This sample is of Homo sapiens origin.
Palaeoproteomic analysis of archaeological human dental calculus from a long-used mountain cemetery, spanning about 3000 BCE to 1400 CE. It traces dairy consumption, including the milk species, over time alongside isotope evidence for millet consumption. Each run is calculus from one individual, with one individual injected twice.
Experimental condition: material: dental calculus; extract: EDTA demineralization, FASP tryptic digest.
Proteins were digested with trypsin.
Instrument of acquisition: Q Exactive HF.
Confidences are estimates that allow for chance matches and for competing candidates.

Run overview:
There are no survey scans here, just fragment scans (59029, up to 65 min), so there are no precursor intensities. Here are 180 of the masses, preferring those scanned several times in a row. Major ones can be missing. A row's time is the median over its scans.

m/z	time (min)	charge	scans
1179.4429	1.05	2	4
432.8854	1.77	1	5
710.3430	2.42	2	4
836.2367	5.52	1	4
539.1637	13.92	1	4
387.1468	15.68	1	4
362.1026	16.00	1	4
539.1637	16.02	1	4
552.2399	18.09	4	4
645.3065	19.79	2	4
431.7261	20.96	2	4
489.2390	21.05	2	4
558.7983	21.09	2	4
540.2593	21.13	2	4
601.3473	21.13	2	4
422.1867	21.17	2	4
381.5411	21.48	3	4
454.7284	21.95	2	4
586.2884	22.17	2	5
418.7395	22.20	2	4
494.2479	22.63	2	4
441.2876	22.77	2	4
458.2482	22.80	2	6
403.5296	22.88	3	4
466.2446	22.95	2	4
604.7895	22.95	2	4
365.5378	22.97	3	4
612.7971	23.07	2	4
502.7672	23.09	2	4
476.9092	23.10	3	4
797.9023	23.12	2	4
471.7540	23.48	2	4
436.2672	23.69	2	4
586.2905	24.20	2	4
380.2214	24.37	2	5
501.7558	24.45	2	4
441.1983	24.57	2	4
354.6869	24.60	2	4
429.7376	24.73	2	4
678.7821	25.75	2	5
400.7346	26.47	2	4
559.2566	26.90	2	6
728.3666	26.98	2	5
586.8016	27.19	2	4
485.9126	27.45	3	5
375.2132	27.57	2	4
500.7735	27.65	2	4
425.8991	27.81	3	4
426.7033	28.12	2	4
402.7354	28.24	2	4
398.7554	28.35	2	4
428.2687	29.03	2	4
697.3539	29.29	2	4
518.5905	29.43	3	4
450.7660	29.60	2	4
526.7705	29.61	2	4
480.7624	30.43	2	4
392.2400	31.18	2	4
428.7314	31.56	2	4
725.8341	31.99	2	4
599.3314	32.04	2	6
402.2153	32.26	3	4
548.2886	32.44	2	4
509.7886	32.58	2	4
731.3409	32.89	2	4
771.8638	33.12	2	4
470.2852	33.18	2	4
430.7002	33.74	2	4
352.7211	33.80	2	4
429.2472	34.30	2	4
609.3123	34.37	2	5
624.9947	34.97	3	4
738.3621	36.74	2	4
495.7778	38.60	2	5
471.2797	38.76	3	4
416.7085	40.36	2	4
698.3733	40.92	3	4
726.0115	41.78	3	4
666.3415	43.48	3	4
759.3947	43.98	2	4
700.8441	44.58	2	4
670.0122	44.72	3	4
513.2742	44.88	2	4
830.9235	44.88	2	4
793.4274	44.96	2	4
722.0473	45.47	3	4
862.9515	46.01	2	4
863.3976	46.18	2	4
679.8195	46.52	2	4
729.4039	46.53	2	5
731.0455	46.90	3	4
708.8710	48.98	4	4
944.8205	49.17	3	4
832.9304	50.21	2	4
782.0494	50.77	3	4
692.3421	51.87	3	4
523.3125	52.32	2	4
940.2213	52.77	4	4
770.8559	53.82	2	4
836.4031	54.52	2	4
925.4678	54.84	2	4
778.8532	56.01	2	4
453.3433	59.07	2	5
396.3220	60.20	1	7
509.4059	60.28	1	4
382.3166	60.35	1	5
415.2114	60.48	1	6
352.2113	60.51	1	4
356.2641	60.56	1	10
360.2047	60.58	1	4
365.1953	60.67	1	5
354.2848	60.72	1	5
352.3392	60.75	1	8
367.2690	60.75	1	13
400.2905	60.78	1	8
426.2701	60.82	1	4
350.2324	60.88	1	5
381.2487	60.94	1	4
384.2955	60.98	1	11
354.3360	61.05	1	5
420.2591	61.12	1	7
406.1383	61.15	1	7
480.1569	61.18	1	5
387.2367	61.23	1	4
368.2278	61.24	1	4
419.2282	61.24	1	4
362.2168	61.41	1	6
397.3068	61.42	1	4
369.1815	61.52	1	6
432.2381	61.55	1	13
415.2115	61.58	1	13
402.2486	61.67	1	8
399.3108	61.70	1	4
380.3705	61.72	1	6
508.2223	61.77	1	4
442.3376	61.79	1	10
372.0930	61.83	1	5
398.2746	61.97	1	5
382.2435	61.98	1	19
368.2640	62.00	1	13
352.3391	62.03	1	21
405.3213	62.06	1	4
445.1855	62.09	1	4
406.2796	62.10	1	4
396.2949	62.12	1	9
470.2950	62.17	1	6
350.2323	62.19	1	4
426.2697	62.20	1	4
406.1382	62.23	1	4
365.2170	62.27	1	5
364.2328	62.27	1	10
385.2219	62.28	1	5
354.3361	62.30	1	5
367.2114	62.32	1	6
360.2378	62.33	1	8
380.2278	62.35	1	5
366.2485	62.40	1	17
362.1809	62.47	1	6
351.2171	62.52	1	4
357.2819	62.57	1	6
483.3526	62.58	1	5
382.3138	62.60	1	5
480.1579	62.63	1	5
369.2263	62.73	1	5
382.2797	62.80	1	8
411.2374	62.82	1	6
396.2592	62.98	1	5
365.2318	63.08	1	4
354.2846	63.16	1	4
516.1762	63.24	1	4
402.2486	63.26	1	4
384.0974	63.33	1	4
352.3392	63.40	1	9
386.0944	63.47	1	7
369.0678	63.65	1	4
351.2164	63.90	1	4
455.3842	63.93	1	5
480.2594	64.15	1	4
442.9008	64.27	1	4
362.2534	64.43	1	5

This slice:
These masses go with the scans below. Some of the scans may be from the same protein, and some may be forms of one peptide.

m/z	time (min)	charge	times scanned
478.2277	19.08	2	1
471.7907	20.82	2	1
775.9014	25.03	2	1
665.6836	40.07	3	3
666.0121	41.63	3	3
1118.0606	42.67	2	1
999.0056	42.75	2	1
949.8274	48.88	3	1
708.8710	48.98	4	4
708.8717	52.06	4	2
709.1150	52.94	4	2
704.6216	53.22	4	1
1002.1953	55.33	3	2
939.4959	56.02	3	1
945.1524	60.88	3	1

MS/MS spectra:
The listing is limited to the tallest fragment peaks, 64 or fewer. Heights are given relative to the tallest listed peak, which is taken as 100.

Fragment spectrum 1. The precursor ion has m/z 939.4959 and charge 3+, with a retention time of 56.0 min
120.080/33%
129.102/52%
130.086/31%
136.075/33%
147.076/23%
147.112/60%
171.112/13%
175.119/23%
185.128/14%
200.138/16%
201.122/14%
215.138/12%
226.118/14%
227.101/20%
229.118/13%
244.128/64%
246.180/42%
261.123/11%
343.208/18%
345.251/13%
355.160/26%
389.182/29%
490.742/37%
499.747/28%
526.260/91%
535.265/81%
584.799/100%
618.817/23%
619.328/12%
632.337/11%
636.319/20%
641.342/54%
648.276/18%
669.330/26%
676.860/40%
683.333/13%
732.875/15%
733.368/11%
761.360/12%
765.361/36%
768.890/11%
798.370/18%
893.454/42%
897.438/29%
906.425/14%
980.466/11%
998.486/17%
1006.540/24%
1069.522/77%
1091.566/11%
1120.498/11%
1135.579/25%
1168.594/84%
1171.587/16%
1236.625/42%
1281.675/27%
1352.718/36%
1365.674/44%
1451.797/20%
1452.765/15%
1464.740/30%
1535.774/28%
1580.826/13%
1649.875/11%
Explained peaks:
mz,ion
147.112,y1+
246.180,y2+
345.251,y3+
636.319,y5+
765.361,y6+
893.454,y7+
1006.540,y8+
1135.579,y9+
1236.625,y10+
618.817,y10++
1365.674,y11+
683.333,y11++
1464.740,y12+
732.875,y12++
1535.774,y13+
343.208,b3+
669.330,b6+
798.370,b7+
897.438,b8+
998.486,b9+
499.747,b9++
1069.522,b10+
535.265,b10++
1168.594,b11+
584.799,b11++
1281.675,b12+
641.342,b12++
1352.718,b13+
676.860,b13++
1580.826,b15+
129.102,y1-H2O+
130.086,y1-NH3+
490.742,b9-H2O++
526.260,b10-H2O++
632.337,b12-H2O++
171.112,AV internal
185.128,LA internal
201.122,VT internal
229.118,EV internal
Top hit: SVRPNDEVTAVLAVQ(+0.98)TELKEC(+57.02)MVVK
How sure: 99%

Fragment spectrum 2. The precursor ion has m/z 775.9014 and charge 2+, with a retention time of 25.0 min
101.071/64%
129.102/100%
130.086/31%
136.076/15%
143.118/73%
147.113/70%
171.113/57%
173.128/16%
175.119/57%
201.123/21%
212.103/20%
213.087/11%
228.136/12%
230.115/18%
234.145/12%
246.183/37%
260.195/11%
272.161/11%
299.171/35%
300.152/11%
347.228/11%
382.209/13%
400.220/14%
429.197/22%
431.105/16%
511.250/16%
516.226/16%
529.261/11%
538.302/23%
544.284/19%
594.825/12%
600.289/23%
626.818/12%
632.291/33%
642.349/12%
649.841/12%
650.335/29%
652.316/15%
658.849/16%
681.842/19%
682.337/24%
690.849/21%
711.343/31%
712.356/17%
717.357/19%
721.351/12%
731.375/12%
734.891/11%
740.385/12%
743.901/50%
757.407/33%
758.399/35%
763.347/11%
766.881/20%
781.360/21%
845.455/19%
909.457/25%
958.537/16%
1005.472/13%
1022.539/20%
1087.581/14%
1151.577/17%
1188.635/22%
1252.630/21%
Explained peaks:
mz,ion
147.113,y1+
246.183,y2+
652.316,y5+
781.360,y6+
909.457,y7+
1022.539,y8+
1151.577,y9+
1252.630,y10+
626.818,y10++
690.849,y11++
740.385,y12++
171.113,b2+
299.171,b3+
400.220,b4+
529.261,b5+
642.349,b6+
129.102,y1-H2O+
130.086,y1-NH3+
717.357,y6-CH4SO+
763.347,y6-H2O+
845.455,y7-CH4SO+
958.537,y8-CH4SO+
1087.581,y9-CH4SO+
1188.635,y10-CH4SO+
658.849,y11-CH4SO++
681.842,y11-H2O++
682.337,y11-NH3++
731.375,y12-H2O++
382.209,b4-H2O+
511.250,b5-H2O+
143.118,a2+
743.901,precursor-CH4SO++
212.103,QT-H2O internal
228.136,VQ internal
230.115,QT internal
101.071,immonium Q
Top hit: AVQTELKEC(+57.02)M(+15.99)VVK
How sure: 99%

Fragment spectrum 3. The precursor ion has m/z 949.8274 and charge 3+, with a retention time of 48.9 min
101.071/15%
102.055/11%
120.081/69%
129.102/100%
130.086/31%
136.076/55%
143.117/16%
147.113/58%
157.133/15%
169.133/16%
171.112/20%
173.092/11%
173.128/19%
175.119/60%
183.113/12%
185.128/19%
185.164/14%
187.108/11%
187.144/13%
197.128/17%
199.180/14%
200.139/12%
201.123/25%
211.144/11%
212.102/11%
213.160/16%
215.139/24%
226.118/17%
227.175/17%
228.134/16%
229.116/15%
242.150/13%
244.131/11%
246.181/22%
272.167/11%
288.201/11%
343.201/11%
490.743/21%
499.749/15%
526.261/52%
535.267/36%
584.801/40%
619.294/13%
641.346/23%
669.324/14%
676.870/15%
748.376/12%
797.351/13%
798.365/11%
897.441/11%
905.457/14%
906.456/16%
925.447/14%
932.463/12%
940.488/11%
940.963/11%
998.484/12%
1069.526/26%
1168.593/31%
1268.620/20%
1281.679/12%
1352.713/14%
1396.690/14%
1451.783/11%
Against scan 1, the neutral mass is about 30.99 Da heavier. The peaks in common include that scan's b10++, b11+, b11++, b12+, b12++, b13+, y1+ and y2+. Shifted by that mass, divided by the ion's charge: that scan's y11+ to 1396.690, y12++ to 748.376.
Explained peaks:
mz,ion
147.113,y1+
246.181,y2+
173.128,y3++
797.351,y6+
925.447,y7+
1268.620,y10+
1396.690,y11+
748.376,y12++
187.108,b2+
669.324,b6+
798.365,b7+
897.441,b8+
998.484,b9+
499.749,b9++
1069.526,b10+
535.267,b10++
1168.593,b11+
584.801,b11++
1281.679,b12+
641.346,b12++
1352.713,b13+
1451.783,b14+
129.102,y1-H2O+
130.086,y1-NH3+
490.743,b9-H2O++
526.261,b10-H2O++
143.117,AV-CO internal
157.133,LA-CO internal
171.112,AV internal
173.092,TA internal
183.113,VT-H2O internal
185.128,LA internal
185.164,VL-CO internal
200.139,VQ-CO internal
201.123,VT internal
212.102,PN internal
213.160,VL internal
228.134,VQ internal
229.116,EV internal
101.071,immonium Q
102.055,immonium E
Top hit: SVRPNDEVTAVLAVQTELKEC(+57.02)M(+31.99)VVK
How sure: 85%

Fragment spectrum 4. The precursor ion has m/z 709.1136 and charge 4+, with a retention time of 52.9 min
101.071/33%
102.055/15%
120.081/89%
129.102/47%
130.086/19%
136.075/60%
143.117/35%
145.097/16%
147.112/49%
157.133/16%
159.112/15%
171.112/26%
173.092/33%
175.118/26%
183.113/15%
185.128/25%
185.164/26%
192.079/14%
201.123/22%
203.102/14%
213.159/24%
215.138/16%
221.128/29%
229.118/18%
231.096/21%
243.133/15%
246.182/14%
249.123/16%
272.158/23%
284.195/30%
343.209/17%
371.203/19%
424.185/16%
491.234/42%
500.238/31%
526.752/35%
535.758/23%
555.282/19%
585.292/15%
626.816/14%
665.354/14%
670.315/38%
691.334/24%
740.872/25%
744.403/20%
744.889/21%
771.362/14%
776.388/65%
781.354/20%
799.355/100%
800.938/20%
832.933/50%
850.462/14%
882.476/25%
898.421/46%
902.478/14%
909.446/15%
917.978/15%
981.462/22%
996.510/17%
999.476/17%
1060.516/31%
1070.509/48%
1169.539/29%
Relative to scan 1, the neutral mass is about 16.96 Da heavier. Shared peaks include that scan's b3+, y1+ and y2+.
Explained peaks:
mz,ion
147.112,y1+
246.182,y2+
781.354,y6+
909.446,y7+
626.816,y10++
691.334,y11++
740.872,y12++
776.388,y13++
832.933,y14++
882.476,y15++
917.978,y16++
343.209,b3+
555.282,b5+
670.315,b6+
799.355,b7+
898.421,b8+
999.476,b9+
500.238,b9++
1070.509,b10+
535.758,b10++
585.292,b11++
129.102,y1-H2O+
130.086,y1-NH3+
800.938,y14-CH4SO++
850.462,y15-CH4SO++
981.462,b9-H2O+
491.234,b9-H2O++
526.752,b10-H2O++
159.112,a2+
771.362,a7+
143.117,AV-CO internal
145.097,TA-CO internal
157.133,LA-CO internal
171.112,AV internal
173.092,TA internal
183.113,VT-H2O internal
185.128,LA internal
185.164,VL-CO internal
201.123,VT internal
203.102,Q(+0.98)T-CO internal
213.159,VL internal
215.138,EL-CO internal
229.118,EV internal
231.096,Q(+0.98)T internal
243.133,EL internal
272.158,VTA internal
284.195,AVL internal
102.055,immonium E
Top hit: SVRPN(+0.98)DEVTAVLAVQ(+0.98)TELKEC(+57.02)M(+15.99)VVK
How sure: 95%

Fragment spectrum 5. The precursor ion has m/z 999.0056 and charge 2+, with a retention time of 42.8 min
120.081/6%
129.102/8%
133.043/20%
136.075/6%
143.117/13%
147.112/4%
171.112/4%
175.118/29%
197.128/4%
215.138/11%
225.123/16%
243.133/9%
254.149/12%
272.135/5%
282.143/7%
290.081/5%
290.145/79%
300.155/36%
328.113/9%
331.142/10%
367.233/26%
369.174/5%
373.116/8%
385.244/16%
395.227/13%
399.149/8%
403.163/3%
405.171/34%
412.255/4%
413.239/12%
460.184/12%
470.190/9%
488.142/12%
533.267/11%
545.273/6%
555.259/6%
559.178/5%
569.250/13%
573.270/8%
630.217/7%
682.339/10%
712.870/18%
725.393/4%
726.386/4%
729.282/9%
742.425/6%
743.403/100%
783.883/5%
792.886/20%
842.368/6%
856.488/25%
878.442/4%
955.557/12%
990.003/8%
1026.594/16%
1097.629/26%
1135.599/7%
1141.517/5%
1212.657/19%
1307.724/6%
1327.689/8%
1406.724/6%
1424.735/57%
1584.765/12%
Explained peaks:
mz,ion
175.118,y1+
290.145,y2+
405.171,y3+
533.267,y4+
743.403,y6+
856.488,y7+
955.557,y8+
1026.594,y9+
1097.629,y10+
1212.657,y11+
1327.689,y12+
1424.735,y13+
712.870,y13++
1584.765,y14+
792.886,y14++
243.133,b2+
300.155,b3+
413.239,b4+
573.270,b5+
1141.517,b11+
272.135,y2-H2O+
1406.724,y13-H2O+
783.883,y14-H2O++
225.123,b2-H2O+
282.143,b3-H2O+
395.227,b4-H2O+
555.259,b5-H2O+
215.138,a2+
385.244,a4+
545.273,a5+
990.003,precursor-H2O++
143.117,LG-CO internal
171.112,LG internal
328.113,PDD internal
331.142,GIC(+57.02) internal
373.116,C(+57.02)PD internal
399.149,PDDA internal
470.190,PDDAA internal
488.142,C(+57.02)PDD internal
133.043,immonium C(cam)
Top hit: ELGIC(+57.02)PDDAAVIPIKN(+0.98)N(+0.98)R
How sure: 99%

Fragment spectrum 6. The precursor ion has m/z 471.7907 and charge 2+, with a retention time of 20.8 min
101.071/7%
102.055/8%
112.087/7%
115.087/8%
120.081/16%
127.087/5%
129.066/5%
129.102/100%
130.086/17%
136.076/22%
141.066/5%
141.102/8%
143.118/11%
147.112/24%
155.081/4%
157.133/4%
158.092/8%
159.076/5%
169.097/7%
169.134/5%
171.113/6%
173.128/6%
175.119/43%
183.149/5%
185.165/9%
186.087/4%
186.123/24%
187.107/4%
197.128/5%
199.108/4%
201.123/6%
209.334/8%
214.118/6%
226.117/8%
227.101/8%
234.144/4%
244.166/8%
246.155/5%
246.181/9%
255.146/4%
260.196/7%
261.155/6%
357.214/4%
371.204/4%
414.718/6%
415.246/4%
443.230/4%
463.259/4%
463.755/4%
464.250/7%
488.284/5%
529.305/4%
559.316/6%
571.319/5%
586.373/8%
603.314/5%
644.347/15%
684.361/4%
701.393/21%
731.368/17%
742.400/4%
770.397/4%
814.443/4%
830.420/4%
Explained peaks:
mz,ion
175.119,y1+
246.155,y2+
586.373,y6+
701.393,y7+
415.246,y8++
357.214,b3+
158.092,y1-NH3+
684.361,y7-NH3+
112.087,immonium R-NH3
Top hit: IKN(+0.98)AIGVAR
How sure: 99%

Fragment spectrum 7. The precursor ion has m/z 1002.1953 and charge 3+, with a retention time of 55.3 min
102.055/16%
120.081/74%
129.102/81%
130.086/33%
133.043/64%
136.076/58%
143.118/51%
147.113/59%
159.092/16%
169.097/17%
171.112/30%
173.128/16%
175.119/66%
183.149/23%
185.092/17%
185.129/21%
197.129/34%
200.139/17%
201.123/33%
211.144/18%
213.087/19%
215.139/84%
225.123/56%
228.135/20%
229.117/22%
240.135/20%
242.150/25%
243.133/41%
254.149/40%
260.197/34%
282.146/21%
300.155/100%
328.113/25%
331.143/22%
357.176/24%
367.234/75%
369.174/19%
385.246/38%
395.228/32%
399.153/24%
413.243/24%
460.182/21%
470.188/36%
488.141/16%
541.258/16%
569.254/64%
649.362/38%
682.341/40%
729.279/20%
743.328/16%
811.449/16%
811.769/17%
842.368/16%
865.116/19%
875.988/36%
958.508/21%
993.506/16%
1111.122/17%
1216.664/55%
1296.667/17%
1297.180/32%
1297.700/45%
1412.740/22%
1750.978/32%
Relative to scan 5, this peptide measures about 1007.57 Da heavier. Recurring here: that scan's b2+, b3+ and b4+. Moved by the same mass, divided by the ion's charge: scan 5's y2+ to 1297.700 (y10+ here), y3+ to 1412.740 (y11+ here), y6+ to 1750.978 (y14+ here), y13++ to 1216.664 (y21++ here), y14++ to 1296.667 (y22++ here).
Explained peaks:
mz,ion
147.113,y1+
260.197,y2+
1297.700,y10+
649.362,y10++
1412.740,y11+
1750.978,y14+
875.988,y14++
1216.664,y21++
1296.667,y22++
243.133,b2+
300.155,b3+
413.243,b4+
129.102,y1-H2O+
130.086,y1-NH3+
225.123,b2-H2O+
282.146,b3-H2O+
395.228,b4-H2O+
102.055,a1+
215.139,a2+
385.246,a4+
143.118,LG-CO internal
171.112,LG internal
183.149,IP-CO internal
185.092,PD-CO internal
211.144,IP internal
213.087,PD internal
242.150,AAV internal
328.113,PDD internal
331.143,GIC(+57.02) internal
357.176,DAAV internal
399.153,PDDA internal
470.188,PDDAA internal
488.141,C(+57.02)PDD internal
569.254,PDDAAV internal
120.081,immonium F
133.043,immonium C(cam)
136.076,immonium Y
Top hit: ELGIC(+57.02)PDDAAVIPIKN(+0.98)N(+0.98)RFYTIEILK
How sure: 90%

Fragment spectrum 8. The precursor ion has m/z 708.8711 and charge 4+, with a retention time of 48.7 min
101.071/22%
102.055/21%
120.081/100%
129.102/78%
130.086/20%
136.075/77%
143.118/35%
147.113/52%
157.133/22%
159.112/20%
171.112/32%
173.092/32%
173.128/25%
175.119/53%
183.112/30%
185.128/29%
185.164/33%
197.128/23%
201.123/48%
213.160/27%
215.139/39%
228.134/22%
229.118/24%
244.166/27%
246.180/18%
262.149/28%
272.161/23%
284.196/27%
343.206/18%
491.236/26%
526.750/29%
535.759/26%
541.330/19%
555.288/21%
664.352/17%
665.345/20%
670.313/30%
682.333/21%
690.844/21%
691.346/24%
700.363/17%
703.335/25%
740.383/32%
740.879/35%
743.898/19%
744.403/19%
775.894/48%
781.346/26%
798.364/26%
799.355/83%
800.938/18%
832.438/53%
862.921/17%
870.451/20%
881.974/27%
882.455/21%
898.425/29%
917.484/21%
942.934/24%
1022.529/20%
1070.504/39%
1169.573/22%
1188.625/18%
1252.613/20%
Compared with scan 4, this peptide measures about 0.97 Da lighter. Recurring here: scan 4's b6+, b7+, b8+, b10+, b10++, y1+, y2+ and y6+. Shifted by that mass, divided by the ion's charge: scan 4's y11++ to 690.844, y12++ to 740.383, y13++ to 775.894, y14++ to 832.438, y15++ to 881.974.
Explained peaks:
mz,ion
147.113,y1+
246.180,y2+
173.128,y3++
781.346,y6+
1022.529,y8+
1252.613,y10+
690.844,y11++
740.383,y12++
775.894,y13++
832.438,y14++
881.974,y15++
917.484,y16++
343.206,b3+
555.288,b5+
670.313,b6+
799.355,b7+
898.425,b8+
1070.504,b10+
535.759,b10++
1169.573,b11+
129.102,y1-H2O+
130.086,y1-NH3+
1188.625,y10-CH4SO+
682.333,y11-NH3++
743.898,y13-CH4SO++
491.236,b9-H2O++
526.750,b10-H2O++
159.112,a2+
272.161,VTA internal
284.196,AVL internal
101.071,immonium Q
102.055,immonium E
691.346,y11++ isotope
740.879,y12++ isotope
744.403,y13-CH4SO++ isotope
Top hit: SVRPN(+0.98)DEVTAVLAVQTELKEC(+57.02)M(+15.99)VVK
How sure: 98%

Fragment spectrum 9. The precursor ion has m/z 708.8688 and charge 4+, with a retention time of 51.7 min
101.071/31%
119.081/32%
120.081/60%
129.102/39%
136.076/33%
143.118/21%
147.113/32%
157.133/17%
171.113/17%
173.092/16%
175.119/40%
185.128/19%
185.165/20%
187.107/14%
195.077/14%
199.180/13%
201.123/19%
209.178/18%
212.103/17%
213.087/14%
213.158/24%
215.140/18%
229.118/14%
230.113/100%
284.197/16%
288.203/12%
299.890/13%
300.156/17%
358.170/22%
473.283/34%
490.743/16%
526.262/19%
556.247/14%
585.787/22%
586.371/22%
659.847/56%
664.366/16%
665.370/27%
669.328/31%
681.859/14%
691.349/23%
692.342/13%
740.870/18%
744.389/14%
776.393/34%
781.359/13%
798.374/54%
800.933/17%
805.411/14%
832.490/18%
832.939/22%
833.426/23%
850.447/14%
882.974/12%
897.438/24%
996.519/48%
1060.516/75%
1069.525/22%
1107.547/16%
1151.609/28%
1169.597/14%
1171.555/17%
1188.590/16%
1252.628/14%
Same precursor as scan 8, but 3 min later. A modification may sit on another residue here, which would move the fragments between the two sites. Shared peaks include scan 8's y1+, y6+ and y10+.
Explained peaks:
mz,ion
147.113,y1+
781.359,y6+
1252.628,y10+
691.349,y11++
740.870,y12++
776.393,y13++
832.939,y14++
187.107,b2+
669.328,b6+
798.374,b7+
897.438,b8+
1069.525,b10+
129.102,y1-H2O+
744.389,y13-CH4SO++
800.933,y14-CH4SO++
1188.590,y21-NH3++
490.743,b9-H2O++
526.262,b10-H2O++
284.197,AVL internal
300.156,AVQ(+0.98) internal
Top hit: SVRPNDEVTAVLAVQ(+0.98)TELKEC(+57.02)M(+15.99)VVK
How sure: 98%

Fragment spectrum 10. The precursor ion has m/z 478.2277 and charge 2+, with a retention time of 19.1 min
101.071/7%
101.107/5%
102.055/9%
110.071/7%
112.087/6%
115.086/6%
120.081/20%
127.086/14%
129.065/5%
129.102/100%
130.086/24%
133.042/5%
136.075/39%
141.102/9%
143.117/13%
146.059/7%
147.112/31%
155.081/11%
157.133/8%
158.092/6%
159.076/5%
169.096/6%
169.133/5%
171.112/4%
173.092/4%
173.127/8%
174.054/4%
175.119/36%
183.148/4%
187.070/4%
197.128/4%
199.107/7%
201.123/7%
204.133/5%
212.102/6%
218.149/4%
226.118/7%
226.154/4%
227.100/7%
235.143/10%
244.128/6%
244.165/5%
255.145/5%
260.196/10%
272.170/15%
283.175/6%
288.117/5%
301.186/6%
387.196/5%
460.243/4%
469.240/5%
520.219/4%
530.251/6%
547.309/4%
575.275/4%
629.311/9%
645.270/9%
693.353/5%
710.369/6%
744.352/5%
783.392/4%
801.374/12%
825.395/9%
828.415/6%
Explained peaks:
mz,ion
175.119,y1+
272.170,y2+
530.251,y4+
744.352,y6+
801.374,y7+
155.081,b2+
212.102,b3+
158.092,y1-NH3+
255.145,y2-NH3+
127.086,a2+
102.055,immonium E
112.087,immonium R-NH3
Top hit: GPGVDQ(+0.98)EPR
How sure: 95%

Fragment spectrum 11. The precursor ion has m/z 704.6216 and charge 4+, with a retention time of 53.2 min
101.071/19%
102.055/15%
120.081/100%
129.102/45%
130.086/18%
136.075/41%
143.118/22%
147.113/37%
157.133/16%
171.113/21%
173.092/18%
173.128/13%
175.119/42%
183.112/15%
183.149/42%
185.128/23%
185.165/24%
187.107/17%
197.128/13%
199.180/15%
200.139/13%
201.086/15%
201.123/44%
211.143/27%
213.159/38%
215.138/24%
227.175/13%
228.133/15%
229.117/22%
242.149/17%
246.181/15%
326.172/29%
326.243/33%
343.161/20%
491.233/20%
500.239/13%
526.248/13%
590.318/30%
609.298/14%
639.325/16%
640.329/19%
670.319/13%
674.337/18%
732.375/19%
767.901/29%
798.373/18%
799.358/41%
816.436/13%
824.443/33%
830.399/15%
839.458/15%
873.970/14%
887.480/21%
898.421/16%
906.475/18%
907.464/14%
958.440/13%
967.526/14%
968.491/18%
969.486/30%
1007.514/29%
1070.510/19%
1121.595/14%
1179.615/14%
Compared with scan 1, the neutral mass is about 1.01 Da lighter. Shared peaks include that scan's b7+, y1+ and y2+. Moved by the same mass, divided by the ion's charge: scan 1's y12++ to 732.375.
Explained peaks:
mz,ion
147.113,y1+
246.181,y2+
173.128,y3++
732.375,y12++
767.901,y13++
824.443,y14++
873.970,y15++
187.107,b2+
798.373,b7+
129.102,y1-H2O+
130.086,y1-NH3+
674.337,y11-NH3++
1179.615,y21-H2O++
491.233,b9-NH3++
101.071,immonium Q
102.055,immonium E
Top hit: SVRPNDEVTAVLAVQTELKEC(+57.02)MVVK
How sure: 90%

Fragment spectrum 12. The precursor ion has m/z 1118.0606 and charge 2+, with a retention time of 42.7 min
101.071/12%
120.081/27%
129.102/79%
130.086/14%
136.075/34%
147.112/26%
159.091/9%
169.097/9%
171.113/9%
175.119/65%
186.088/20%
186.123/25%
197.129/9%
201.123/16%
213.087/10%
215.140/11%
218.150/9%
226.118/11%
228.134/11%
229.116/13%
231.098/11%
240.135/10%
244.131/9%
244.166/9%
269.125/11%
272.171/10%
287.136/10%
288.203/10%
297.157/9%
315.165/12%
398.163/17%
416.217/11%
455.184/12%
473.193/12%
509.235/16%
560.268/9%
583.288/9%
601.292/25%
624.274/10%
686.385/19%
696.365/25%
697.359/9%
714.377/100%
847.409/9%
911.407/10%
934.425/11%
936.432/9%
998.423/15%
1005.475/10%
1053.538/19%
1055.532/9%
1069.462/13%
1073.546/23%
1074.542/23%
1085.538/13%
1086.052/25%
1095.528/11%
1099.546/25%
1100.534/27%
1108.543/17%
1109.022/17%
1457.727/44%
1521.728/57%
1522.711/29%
Explained peaks:
mz,ion
147.112,y1+
509.235,y4+
624.274,y5+
911.407,y8+
998.423,y9+
1069.462,y10+
1521.728,y14+
186.088,b2+
287.136,b3+
473.193,b5+
601.292,b6+
714.377,b7+
1053.538,b10+
129.102,y1-H2O+
130.086,y1-NH3+
560.268,y5-CH4SO+
934.425,y9-CH4SO+
1457.727,y14-CH4SO+
269.125,b3-H2O+
398.163,b4-H2O+
455.184,b5-H2O+
583.288,b6-H2O+
696.365,b7-H2O+
697.359,b7-NH3+
686.385,a7+
1086.052,precursor-CH4SO++
297.157,EGK-H2O internal
315.165,EGK internal
101.071,immonium Q
Top hit: GQTEGKIPELLASGMVDNM(+15.99)TK
How sure: 98%

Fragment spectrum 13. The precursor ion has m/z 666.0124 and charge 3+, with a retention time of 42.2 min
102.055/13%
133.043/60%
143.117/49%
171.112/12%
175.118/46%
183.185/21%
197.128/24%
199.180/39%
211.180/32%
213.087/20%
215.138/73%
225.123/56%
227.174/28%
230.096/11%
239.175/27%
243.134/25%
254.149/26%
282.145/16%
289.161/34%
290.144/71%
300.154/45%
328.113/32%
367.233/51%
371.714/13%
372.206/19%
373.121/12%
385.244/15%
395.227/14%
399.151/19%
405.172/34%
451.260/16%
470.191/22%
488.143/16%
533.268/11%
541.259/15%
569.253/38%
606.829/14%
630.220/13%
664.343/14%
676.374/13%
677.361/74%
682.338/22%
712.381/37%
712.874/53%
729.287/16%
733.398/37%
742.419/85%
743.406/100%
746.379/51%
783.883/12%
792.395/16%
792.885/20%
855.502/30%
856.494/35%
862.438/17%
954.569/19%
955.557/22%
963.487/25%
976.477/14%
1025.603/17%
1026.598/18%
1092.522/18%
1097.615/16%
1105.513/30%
Against scan 5, this peptide measures about 0.98 Da lighter. Recurring here: scan 5's b2+, b3+ and y1+. Moved by the same mass: that scan's y2+ to 289.161, y6+ to 742.419, y7+ to 855.502, y8+ to 954.569, y9+ to 1025.603.
Explained peaks:
mz,ion
175.118,y1+
289.161,y2+
742.419,y6+
371.714,y6++
855.502,y7+
954.569,y8+
1025.603,y9+
712.381,y13++
792.395,y14++
243.134,b2+
300.154,b3+
783.883,y14-NH3++
225.123,b2-H2O+
282.145,b3-H2O+
395.227,b4-H2O+
102.055,a1+
215.138,a2+
328.113,PDD internal
399.151,PDDA internal
488.143,C(+57.02)PDD internal
569.253,PDDAAV internal
133.043,immonium C(cam)
1026.598,y9+ isotope
Top hit: ELGIC(+57.02)PDDAAVIPIKN(+0.98)NR
How sure: 70%
Lower-ranked matches: ELGIC(+57.02)PDDAAVIPIKNN(+0.98)R - 25%
The doubt is over which residue is modified.

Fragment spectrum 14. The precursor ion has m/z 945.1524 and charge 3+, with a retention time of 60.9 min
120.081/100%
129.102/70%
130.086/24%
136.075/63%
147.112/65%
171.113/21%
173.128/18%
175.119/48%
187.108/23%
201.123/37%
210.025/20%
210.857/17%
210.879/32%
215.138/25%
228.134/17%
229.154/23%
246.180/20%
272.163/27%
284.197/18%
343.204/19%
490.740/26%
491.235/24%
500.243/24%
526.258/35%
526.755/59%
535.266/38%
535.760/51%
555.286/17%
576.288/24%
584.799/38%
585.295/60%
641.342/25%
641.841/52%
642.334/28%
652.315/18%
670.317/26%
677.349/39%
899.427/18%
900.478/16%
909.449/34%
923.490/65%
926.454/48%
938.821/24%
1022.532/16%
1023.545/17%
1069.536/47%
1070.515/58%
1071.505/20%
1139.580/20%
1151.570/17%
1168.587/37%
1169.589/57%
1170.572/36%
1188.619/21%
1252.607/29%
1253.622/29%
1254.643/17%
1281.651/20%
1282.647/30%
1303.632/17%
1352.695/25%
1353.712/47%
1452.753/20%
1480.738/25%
Explained peaks:
mz,ion
147.112,y1+
246.180,y2+
173.128,y3++
652.315,y5+
909.449,y7+
1022.532,y8+
1151.570,y9+
576.288,y9++
1252.607,y10+
1139.580,y20++
187.108,b2+
343.204,b3+
555.286,b5+
670.317,b6+
500.243,b9++
1070.515,b10+
535.760,b10++
1169.589,b11+
585.295,b11++
1282.647,b12+
641.841,b12++
1353.712,b13+
677.349,b13++
1452.753,b14+
129.102,y1-H2O+
130.086,y1-NH3+
229.154,y2-NH3+
1188.619,y10-CH4SO+
491.235,b9-H2O++
526.755,b10-H2O++
923.490,precursor-CH4SO+++
938.821,precursor-H2O+++
171.113,AV internal
201.123,VT internal
228.134,VQ internal
284.197,AVL internal
1253.622,y10+ isotope
Top hit: SVRPN(+0.98)DEVTAVLAVQTELKEC(+57.02)M(+15.99)VVK at M+1
How sure: 70%
Lower-ranked matches: SVRPN(+0.98)DEVTAVLAVQ(+0.98)TELKEC(+57.02)M(+15.99)VVK - 15%
A deamidated peptide is hard to tell from a heavier isotope of the unmodified one.

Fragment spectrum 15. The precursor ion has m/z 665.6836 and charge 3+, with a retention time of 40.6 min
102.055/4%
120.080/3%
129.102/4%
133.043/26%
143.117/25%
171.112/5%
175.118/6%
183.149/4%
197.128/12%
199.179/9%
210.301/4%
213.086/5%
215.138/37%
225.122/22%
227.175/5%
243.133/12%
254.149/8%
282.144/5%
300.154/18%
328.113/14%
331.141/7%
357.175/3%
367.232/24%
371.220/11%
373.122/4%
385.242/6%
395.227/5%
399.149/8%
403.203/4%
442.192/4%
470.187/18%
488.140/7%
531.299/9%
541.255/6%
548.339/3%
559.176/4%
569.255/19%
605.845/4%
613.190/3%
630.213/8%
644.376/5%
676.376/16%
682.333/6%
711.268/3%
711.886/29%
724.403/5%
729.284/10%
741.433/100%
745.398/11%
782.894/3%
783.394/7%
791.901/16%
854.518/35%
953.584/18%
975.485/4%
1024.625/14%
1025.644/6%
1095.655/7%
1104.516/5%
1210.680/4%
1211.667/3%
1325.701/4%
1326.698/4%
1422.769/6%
Relative to scan 5, the neutral mass is about 1.97 Da lighter. Shared peaks include scan 5's b2+, b3+ and y1+. Moved by the same mass: scan 5's y3+ to 403.203, y4+ to 531.299, y6+ to 741.433, y7+ to 854.518, y8+ to 953.584.
Explained peaks:
mz,ion
175.118,y1+
403.203,y3+
531.299,y4+
644.376,y5+
741.433,y6+
371.220,y6++
854.518,y7+
953.584,y8+
1024.625,y9+
1095.655,y10+
1210.680,y11+
605.845,y11++
1325.701,y12+
1422.769,y13+
711.886,y13++
791.901,y14++
243.133,b2+
300.154,b3+
724.403,y6-NH3+
782.894,y14-H2O++
783.394,y14-NH3++
225.122,b2-H2O+
282.144,b3-H2O+
395.227,b4-H2O+
102.055,a1+
215.138,a2+
143.117,LG-CO internal
171.112,LG internal
213.086,PD internal
328.113,PDD internal
331.141,GIC(+57.02) internal
357.175,DAAV internal
399.149,PDDA internal
470.187,PDDAA internal
488.140,C(+57.02)PDD internal
569.255,PDDAAV internal
133.043,immonium C(cam)
1326.698,y12+ isotope
Top hit: ELGIC(+57.02)PDDAAVIPIKNNR
How sure: 99%

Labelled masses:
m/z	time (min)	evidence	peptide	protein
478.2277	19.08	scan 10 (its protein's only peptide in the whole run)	GPGVDQ(+0.98)EPR	DSC2 (rests on one peptide)
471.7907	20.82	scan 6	IKN(+0.98)AIGVAR	AGA
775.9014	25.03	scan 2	AVQTELKEC(+57.02)M(+15.99)VVK	PIP
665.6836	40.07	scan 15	ELGIC(+57.02)PDDAAVIPIKNNR	PIP
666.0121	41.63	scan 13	ELGIC(+57.02)PDDAAVIPIKN(+0.98)NR (site uncertain)	PIP
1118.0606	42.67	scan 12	GQTEGKIPELLASGMVDNM(+15.99)TK	SERPINB1
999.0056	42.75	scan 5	ELGIC(+57.02)PDDAAVIPIKN(+0.98)N(+0.98)R	PIP
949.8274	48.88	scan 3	SVRPNDEVTAVLAVQTELKEC(+57.02)M(+31.99)VVK	PIP
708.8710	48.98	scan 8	SVRPN(+0.98)DEVTAVLAVQTELKEC(+57.02)M(+15.99)VVK	PIP
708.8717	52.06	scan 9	SVRPNDEVTAVLAVQ(+0.98)TELKEC(+57.02)M(+15.99)VVK	PIP
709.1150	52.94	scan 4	SVRPN(+0.98)DEVTAVLAVQ(+0.98)TELKEC(+57.02)M(+15.99)VVK	PIP
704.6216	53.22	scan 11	SVRPNDEVTAVLAVQTELKEC(+57.02)MVVK	PIP
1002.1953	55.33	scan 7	ELGIC(+57.02)PDDAAVIPIKN(+0.98)N(+0.98)RFYTIEILK	PIP
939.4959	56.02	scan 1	SVRPNDEVTAVLAVQ(+0.98)TELKEC(+57.02)MVVK	PIP
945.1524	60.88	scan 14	SVRPN(+0.98)DEVTAVLAVQTELKEC(+57.02)M(+15.99)VVK at M+1 (uncertain)	PIP

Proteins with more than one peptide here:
- Scans 1, 2, 3, 4, 5, 7, 8, 9, 11, 13, 14 and 15: 4 peptides of Prolactin-inducible protein (PIP, P12273). These scans cover residues 45-69 and 119-144 of its 146 residues.